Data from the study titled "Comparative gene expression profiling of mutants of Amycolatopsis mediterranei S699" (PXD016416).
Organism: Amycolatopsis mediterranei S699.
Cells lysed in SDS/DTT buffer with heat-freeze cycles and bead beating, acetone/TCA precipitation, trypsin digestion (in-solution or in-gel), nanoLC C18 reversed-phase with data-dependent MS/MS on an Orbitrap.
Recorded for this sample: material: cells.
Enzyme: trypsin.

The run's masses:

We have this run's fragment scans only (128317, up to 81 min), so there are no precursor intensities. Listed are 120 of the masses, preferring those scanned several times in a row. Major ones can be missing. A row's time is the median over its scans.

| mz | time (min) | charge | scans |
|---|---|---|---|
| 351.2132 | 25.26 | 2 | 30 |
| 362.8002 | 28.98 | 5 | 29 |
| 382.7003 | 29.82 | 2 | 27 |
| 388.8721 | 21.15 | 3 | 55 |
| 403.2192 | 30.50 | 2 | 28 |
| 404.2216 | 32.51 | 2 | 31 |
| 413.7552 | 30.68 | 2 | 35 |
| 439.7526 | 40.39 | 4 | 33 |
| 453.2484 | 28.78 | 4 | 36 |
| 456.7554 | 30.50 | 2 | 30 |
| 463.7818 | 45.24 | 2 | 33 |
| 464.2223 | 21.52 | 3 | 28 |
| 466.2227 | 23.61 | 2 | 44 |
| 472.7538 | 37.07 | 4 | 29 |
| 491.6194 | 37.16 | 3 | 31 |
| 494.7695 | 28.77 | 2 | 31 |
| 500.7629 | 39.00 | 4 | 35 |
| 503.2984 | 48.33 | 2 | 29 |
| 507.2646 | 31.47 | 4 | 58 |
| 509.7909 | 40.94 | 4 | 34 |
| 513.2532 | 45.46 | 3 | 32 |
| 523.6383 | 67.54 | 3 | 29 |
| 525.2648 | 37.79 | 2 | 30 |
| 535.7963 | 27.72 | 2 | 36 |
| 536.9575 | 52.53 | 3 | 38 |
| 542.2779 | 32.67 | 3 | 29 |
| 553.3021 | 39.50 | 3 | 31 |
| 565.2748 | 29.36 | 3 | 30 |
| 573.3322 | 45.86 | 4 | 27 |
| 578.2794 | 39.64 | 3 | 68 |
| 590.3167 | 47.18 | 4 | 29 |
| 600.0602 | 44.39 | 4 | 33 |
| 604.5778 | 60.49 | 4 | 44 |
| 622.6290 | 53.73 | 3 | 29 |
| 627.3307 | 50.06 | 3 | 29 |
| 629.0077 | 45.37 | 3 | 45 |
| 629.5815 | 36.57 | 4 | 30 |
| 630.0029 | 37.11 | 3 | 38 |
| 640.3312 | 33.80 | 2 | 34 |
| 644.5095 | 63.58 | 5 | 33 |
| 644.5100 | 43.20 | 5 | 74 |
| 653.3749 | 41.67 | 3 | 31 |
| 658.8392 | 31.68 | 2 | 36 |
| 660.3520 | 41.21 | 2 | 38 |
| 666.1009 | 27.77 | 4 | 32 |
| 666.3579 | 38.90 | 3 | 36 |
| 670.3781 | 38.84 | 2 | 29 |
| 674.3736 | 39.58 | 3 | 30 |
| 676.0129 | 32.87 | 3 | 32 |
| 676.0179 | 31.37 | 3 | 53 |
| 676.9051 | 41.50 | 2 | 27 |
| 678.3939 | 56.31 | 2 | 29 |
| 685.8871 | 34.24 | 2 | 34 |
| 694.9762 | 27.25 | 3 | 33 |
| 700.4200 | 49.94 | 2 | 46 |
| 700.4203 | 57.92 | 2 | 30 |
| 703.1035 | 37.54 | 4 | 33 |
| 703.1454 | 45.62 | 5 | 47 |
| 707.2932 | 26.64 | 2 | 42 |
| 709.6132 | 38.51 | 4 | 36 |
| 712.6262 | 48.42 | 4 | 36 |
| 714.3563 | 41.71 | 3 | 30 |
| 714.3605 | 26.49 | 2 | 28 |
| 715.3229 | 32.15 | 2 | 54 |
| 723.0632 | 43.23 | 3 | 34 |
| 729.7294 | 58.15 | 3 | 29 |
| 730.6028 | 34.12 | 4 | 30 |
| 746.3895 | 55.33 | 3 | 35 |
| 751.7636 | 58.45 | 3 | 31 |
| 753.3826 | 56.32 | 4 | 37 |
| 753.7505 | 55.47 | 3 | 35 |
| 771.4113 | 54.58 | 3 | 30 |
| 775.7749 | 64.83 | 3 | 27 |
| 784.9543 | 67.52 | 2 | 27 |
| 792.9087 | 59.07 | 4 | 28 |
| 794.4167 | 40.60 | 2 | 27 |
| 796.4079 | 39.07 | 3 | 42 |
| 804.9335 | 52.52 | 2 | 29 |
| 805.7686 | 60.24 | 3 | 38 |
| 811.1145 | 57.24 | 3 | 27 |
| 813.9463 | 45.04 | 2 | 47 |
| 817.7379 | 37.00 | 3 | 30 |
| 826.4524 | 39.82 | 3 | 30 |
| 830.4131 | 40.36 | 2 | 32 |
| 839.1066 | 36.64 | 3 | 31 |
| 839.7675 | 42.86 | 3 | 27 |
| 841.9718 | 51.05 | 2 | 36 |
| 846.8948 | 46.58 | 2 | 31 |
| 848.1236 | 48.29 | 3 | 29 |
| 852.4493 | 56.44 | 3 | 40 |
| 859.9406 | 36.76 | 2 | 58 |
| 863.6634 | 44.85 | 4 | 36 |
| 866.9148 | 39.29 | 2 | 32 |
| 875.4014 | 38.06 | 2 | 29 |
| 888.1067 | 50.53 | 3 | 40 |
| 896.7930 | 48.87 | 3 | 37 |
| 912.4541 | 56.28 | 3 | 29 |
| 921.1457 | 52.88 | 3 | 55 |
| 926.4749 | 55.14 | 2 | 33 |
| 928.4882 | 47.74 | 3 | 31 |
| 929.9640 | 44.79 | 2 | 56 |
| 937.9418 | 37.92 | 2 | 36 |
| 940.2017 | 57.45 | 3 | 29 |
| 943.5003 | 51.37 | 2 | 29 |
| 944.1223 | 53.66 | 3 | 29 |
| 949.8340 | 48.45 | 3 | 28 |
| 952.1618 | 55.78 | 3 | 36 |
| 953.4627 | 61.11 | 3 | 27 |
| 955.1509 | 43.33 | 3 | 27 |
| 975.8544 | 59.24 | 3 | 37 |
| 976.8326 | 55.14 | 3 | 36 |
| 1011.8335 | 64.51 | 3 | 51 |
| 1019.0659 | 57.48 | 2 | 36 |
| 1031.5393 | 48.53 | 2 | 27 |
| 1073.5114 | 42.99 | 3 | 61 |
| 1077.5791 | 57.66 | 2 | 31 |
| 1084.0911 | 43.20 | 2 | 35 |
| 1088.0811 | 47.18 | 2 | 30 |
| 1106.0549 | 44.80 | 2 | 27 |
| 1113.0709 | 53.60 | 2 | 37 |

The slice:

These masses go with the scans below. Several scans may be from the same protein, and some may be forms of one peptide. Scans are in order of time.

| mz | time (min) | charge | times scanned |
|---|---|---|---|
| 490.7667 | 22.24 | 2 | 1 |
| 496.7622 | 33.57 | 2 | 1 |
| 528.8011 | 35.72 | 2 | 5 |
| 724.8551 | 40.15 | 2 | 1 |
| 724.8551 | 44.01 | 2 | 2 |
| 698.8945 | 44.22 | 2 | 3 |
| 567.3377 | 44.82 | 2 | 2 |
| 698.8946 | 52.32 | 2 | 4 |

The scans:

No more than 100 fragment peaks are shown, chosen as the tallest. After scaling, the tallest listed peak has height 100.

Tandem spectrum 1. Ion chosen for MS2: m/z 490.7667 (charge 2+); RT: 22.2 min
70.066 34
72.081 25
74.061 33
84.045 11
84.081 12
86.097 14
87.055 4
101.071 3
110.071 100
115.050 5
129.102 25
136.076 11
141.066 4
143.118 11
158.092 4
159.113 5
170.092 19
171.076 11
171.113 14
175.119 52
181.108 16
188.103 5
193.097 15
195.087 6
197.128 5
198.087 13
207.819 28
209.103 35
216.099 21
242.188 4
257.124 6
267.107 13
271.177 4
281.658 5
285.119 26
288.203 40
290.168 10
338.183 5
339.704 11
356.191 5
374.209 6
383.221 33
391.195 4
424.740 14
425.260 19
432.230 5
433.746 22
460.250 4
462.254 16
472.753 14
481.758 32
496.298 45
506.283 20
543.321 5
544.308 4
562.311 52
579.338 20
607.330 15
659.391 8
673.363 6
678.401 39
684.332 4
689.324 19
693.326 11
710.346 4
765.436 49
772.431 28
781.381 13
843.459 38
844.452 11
Ions assigned: H immonium at 110.071, y1 at 175.119, y2 at 288.203, y7 at 843.459, b2 at 209.103, prec-H2O++ at 481.758, y6 at 772.431, V immonium at 72.081, a2 at 181.108, L/I immonium at 86.097, b6 at 693.326, E-H2O immonium at 84.045, y5 at 673.363, y2-NH3 at 271.177, y1-NH3 at 158.092, Q immonium at 101.071
Best match: HAVEQQLR
Confidence in the match: high
Source protein: MarR family transcriptional regulator (RAM_18895, A0A9R0NXA8)

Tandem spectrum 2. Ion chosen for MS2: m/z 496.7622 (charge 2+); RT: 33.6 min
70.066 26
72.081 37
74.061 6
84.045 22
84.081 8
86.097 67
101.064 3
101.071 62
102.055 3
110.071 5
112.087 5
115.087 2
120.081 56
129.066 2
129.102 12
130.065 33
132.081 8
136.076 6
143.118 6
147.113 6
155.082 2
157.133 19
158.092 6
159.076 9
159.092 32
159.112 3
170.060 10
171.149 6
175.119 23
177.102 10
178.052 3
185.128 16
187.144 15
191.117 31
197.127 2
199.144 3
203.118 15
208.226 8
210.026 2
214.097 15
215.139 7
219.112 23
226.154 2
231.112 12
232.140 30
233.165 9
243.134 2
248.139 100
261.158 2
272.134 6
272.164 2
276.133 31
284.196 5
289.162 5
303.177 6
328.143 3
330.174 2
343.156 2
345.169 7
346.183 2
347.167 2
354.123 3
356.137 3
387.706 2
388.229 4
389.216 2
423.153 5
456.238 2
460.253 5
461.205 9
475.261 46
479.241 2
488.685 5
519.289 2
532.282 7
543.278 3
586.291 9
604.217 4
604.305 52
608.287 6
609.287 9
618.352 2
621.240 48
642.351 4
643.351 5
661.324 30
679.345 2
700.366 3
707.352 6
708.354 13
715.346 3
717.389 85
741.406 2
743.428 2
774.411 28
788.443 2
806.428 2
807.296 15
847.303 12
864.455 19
Ions assigned: Q immonium at 101.071, F immonium at 120.081, y5 at 604.305, V immonium at 72.081, a2 at 191.117, y7 at 774.411, b2 at 219.112, y1 at 175.119, E-H2O immonium at 84.045, y5-H2O at 586.291, y1-NH3 at 158.092, y2 at 303.177, T immonium at 74.061, R-NH3 immonium at 112.087, E immonium at 102.055, y7++ at 387.706, b4 at 389.216
Best match: AFVATAEQR
Confidence in the match: fairly high
Source protein: LysR family transcriptional regulator (RAM_31470, A0A9R0UB82)

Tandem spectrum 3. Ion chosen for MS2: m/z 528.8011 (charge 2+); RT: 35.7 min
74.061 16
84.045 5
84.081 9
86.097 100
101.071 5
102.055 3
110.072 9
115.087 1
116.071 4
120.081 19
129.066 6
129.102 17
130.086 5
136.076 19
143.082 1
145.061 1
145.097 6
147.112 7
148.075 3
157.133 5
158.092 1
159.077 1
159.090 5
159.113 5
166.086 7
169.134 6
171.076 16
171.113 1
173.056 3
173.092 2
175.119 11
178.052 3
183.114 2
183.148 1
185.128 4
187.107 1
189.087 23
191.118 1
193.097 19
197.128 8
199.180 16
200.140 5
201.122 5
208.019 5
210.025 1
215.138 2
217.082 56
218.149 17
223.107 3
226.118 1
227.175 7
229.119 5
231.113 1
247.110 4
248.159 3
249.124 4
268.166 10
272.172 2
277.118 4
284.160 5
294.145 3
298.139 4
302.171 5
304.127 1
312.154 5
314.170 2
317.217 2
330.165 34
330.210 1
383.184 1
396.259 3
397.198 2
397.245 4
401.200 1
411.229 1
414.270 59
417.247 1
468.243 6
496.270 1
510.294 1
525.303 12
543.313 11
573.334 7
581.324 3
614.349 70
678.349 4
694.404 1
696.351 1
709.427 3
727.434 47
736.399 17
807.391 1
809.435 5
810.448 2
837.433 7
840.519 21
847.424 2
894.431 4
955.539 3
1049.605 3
Ions assigned: L/I immonium at 86.097, y6 at 614.349, y4 at 414.270, b2 at 217.082, y7 at 727.434, b3 at 330.165, a2 at 189.087, y8 at 840.519, y1-H2O at 129.102, y2 at 218.149, int LL-CO at 199.180, a1 at 74.061, y5-H2O at 525.303, y5 at 543.313, int PVA at 268.166, K-NH3 immonium at 84.081, int PV at 197.128, int LL at 227.175, y1 at 147.112, int PV-CO at 169.134, E-H2O immonium at 84.045, b3-H2O at 312.154, int LA-CO at 157.133, y2-NH3 at 201.122, a3 at 302.171, y2-H2O at 200.140, int DL at 229.119, y1-NH3 at 130.086, y4-NH3 at 397.245, int AEP at 298.139, int LA at 185.128, y4-H2O at 396.259, y9 at 955.539, y7-H2O at 709.427, E immonium at 102.055, y3 at 317.217, int LAE at 314.170, int VA at 171.113, b5-H2O at 496.270
Best match: TDLLAEPVAK
Confidence in the match: high
Source protein: YbaK-like protein (RAM_02205, A0A9R0NQT9)

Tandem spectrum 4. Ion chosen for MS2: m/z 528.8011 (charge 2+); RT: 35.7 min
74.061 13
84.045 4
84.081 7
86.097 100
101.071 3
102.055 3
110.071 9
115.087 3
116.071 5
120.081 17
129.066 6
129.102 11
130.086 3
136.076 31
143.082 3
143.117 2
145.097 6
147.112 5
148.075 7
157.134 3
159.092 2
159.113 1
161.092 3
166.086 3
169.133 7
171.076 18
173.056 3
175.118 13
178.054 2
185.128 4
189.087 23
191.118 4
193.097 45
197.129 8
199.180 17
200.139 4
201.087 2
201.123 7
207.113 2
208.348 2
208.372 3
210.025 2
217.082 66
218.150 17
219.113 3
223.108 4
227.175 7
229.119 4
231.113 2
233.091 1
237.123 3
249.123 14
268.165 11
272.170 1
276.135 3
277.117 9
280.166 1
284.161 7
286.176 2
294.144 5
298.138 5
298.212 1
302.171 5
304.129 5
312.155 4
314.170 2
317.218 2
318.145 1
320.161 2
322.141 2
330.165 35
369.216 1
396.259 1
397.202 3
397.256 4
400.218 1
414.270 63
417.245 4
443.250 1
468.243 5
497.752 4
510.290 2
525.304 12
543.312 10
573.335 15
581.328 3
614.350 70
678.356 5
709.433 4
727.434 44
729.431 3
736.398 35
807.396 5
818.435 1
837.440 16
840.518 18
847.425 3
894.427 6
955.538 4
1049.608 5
Same precursor as scan 3 and at about the same time. Shared peaks include that scan's y2, y3, y4, y5, y6, y7, y8 and y9.
Ions assigned: L/I immonium at 86.097, y6 at 614.350, b2 at 217.082, y4 at 414.270, y7 at 727.434, b3 at 330.165, a2 at 189.087, y8 at 840.518, y2 at 218.150, int LL-CO at 199.180, a1 at 74.061, y5-H2O at 525.304, y1-H2O at 129.102, int PVA at 268.165, y5 at 543.312, int PV at 197.129, int LL at 227.175, int PV-CO at 169.133, K-NH3 immonium at 84.081, y2-NH3 at 201.123, a3 at 302.171, y1 at 147.112, int AEP at 298.138, b3-H2O at 312.155, int LA at 185.128, y2-H2O at 200.139, int DL at 229.119, E-H2O immonium at 84.045, y9 at 955.538, y1-NH3 at 130.086, E immonium at 102.055, int LA-CO at 157.134, int AE at 201.087, int LAE at 314.170, y3 at 317.218, int LLA at 298.212, b4 at 443.250, y4-H2O at 396.259
Best match: TDLLAEPVAK
Confidence in the match: high
Source protein: YbaK-like protein (RAM_02205, A0A9R0NQT9)

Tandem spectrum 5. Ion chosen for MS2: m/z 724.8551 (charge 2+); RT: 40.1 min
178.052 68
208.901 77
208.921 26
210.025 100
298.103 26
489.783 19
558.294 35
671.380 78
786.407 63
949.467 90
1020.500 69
Ions assigned: y9 at 949.467, y7 at 671.380, y10 at 1020.500, y8 at 786.407, y6 at 558.294, b3-H2O at 298.103
Best match: EADLAYDLGPASAR
Confidence in the match: fairly high

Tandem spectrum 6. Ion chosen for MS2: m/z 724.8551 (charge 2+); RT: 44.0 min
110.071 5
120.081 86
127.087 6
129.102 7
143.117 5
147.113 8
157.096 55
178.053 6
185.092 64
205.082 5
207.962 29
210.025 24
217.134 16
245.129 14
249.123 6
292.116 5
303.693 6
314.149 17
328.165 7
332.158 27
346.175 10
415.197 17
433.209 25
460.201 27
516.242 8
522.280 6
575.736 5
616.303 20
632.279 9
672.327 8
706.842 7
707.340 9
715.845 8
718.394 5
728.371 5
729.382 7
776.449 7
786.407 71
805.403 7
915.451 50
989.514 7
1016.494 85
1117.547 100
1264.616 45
Ions assigned: y11 at 1117.547, F immonium at 120.081, y10 at 1016.494, y8 at 786.407, b2 at 185.092, a2 at 157.096, y9 at 915.451, y12 at 1264.616, b3 at 332.158, y5 at 460.201, b4 at 433.209, y6 at 616.303, b3-H2O at 314.149, b4-H2O at 415.197, int PF-CO at 217.134, int PF at 245.129, int PFT at 346.175, y13-H2O++ at 672.327, b5-H2O at 516.242, prec-H2O++ at 715.845, b9 at 989.514, int PFT-H2O at 328.165, y7 at 729.382, int FT at 249.123, y3 at 292.116, y2 at 205.082
Best match: SPFTTEGLRPASGE
Confidence in the match: high
Source protein: Uncharacterized protein (RAM_01735, A0A9R0NQM1)

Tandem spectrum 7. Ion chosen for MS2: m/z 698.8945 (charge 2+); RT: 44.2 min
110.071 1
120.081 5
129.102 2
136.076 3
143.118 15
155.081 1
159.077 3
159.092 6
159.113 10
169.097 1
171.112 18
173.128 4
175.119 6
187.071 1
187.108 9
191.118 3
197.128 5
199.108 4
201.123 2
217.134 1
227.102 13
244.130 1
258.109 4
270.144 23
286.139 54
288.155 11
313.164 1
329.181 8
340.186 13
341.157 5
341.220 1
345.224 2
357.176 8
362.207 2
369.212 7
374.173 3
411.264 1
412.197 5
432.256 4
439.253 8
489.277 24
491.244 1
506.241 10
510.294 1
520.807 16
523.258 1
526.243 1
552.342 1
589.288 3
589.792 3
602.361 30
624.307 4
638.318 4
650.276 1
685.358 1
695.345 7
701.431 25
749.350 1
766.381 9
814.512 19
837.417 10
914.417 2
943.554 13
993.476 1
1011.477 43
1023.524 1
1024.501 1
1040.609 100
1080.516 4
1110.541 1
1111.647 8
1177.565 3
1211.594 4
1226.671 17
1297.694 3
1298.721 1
Ions assigned: y10 at 1040.609, b3 at 286.139, y6 at 602.361, y7 at 701.431, y5 at 489.277, y8 at 814.512, b2 at 171.112, y12 at 1226.671, y10++ at 520.807, a2 at 143.118, y9 at 943.554, int PEL at 340.186, int PE at 227.102, b4 at 357.176, int PELV at 439.253, y11 at 1111.647, a4 at 329.181, y1 at 175.119, int ADA at 258.109, int PE-CO at 199.108, y4 at 432.256, int AD-CO at 159.077, y3 at 345.224, int PELVI at 552.342, int AP at 169.097, int AD at 187.071
Best match: VADAPELVIGSGIR
Confidence in the match: high
Source protein: YbaK-like protein (RAM_02205, A0A9R0NQT9)
Looks chimeric with: SVTVPFEFEGSAK [z=2] - b2 at 187.108, b3 at 288.155, y5 at 491.244, y6 at 638.318, y8 at 914.417, y9 at 1011.477, y10 at 1110.541, y11 at 1211.594

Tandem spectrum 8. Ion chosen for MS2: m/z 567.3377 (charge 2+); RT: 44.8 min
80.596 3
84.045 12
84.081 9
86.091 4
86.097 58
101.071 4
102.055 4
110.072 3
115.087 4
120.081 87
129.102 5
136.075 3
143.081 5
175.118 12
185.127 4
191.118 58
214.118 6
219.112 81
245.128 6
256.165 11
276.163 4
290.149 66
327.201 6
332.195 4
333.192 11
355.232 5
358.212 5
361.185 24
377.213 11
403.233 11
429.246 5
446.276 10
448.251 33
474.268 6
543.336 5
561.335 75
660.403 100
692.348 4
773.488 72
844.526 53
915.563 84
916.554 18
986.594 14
Ions assigned: y6 at 660.403, F immonium at 120.081, y9 at 915.563, b2 at 219.112, y5 at 561.335, y7 at 773.488, b3 at 290.149, a2 at 191.118, L/I immonium at 86.097, y8 at 844.526, y4 at 448.251, b4 at 361.185, y10 at 986.594, y1 at 175.118, y3 at 377.213, int AAL at 256.165, a4 at 333.192, a5 at 446.276, int AAA at 214.118, int AAAL at 327.201, b5 at 474.268, int AALV at 355.232, int AA at 143.081, int AA-CO at 115.087, y2 at 276.163, int AL at 185.127
Best match: FAAALVLATTR
Confidence in the match: high
Source protein: YbaK-like protein (RAM_02205, A0A9R0NQT9)

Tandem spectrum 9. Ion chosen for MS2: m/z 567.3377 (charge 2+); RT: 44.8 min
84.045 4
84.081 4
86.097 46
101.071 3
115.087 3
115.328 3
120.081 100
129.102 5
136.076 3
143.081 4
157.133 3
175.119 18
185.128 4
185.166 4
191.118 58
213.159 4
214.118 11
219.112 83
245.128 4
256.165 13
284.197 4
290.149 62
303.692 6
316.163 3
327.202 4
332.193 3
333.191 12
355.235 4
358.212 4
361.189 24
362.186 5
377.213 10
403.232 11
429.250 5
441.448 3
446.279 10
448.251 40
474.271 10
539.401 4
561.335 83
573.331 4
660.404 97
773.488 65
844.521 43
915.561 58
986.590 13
Same precursor as scan 8 and at about the same time. Recurring here: scan 8's y3, y4, y5, y6, y7, y8, y9 and y10.
Ions assigned: F immonium at 120.081, y6 at 660.404, b2 at 219.112, y5 at 561.335, y7 at 773.488, b3 at 290.149, y9 at 915.561, a2 at 191.118, L/I immonium at 86.097, y8 at 844.521, y4 at 448.251, b4 at 361.189, y1 at 175.119, int AAL at 256.165, y10 at 986.590, a4 at 333.191, int AAA at 214.118, y3 at 377.213, b5 at 474.271, a5 at 446.279, int AAAL at 327.202, int AA at 143.081, int LV at 213.159, int LV-CO at 185.166, int AL at 185.128, int ALV at 284.197, int AALV at 355.235, int AL-CO at 157.133, int AA-CO at 115.087
Best match: FAAALVLATTR
Confidence in the match: high
Source protein: YbaK-like protein (RAM_02205, A0A9R0NQT9)

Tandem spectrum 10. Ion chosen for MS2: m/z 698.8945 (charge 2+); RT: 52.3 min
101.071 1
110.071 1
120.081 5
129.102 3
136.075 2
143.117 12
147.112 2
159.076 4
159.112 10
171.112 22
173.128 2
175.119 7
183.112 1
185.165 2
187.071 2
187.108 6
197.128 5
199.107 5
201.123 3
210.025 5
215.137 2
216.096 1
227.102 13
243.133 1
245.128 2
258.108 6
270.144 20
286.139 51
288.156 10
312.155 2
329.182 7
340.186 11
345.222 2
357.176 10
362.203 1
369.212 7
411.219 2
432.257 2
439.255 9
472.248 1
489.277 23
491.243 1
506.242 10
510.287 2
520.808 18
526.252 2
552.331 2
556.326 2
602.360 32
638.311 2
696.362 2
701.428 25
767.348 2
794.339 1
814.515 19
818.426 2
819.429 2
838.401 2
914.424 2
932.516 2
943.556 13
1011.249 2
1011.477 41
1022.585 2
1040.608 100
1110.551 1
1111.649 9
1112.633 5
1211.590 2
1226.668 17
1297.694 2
Same precursor as scan 7, but 8 min later. The peaks in common include scan 7's y6, y7, y8, y9, y10, y10++, y11 and y12.
Ions assigned: y10 at 1040.608, b3 at 286.139, y6 at 602.360, y7 at 701.428, y5 at 489.277, b2 at 171.112, y8 at 814.515, y10++ at 520.808, y12 at 1226.668, int PE at 227.102, y9 at 943.556, a2 at 143.117, int PEL at 340.186, b4 at 357.176, int PELV at 439.255, y11 at 1111.649, y1 at 175.119, a4 at 329.182, int ADA at 258.108, int PE-CO at 199.107, int AD-CO at 159.076, y11++ at 556.326, y4 at 432.257, b7 at 696.362, int EL-CO at 215.137, y3 at 345.222, int AD at 187.071, int EL at 243.133, y5-NH3 at 472.248
Best match: VADAPELVIGSGIR
Confidence in the match: high
Source protein: YbaK-like protein (RAM_02205, A0A9R0NQT9)
Looks chimeric with: SVTVPFEFEGSAK [z=2] - y1 at 147.112, b2 at 187.108, b3 at 288.156, y4 at 362.203, y5 at 491.243, y6 at 638.311, y8 at 914.424, y9 at 1011.477, y10 at 1110.551, y11 at 1211.590

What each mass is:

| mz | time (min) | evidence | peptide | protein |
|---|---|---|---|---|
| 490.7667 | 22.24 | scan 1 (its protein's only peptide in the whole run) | HAVEQQLR | MarR family transcriptional regulator (A0A9R0NXA8) (rests on one peptide) |
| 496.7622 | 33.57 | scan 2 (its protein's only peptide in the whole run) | AFVATAEQR | LysR family transcriptional regulator (A0A9R0UB82) (rests on one peptide) |
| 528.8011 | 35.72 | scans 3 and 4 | TDLLAEPVAK | YbaK-like protein (A0A9R0NQT9) |
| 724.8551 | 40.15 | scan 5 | EADLAYDLGPASAR | - |
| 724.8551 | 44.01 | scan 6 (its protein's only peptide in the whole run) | SPFTTEGLRPASGE | Uncharacterized protein (A0A9R0NQM1) (rests on one peptide) |
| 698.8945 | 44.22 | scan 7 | VADAPELVIGSGIR | YbaK-like protein (A0A9R0NQT9) |
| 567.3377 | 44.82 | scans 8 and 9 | FAAALVLATTR | YbaK-like protein (A0A9R0NQT9) |
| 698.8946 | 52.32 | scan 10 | VADAPELVIGSGIR | YbaK-like protein (A0A9R0NQT9) |

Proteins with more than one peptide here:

- Scans 3, 4, 7, 8, 9 and 10: 3 peptides of YbaK-like protein (RAM_02205, A0A9R0NQT9). These scans cover residues 18-27, 80-90 and 142-155 of its 180 residues.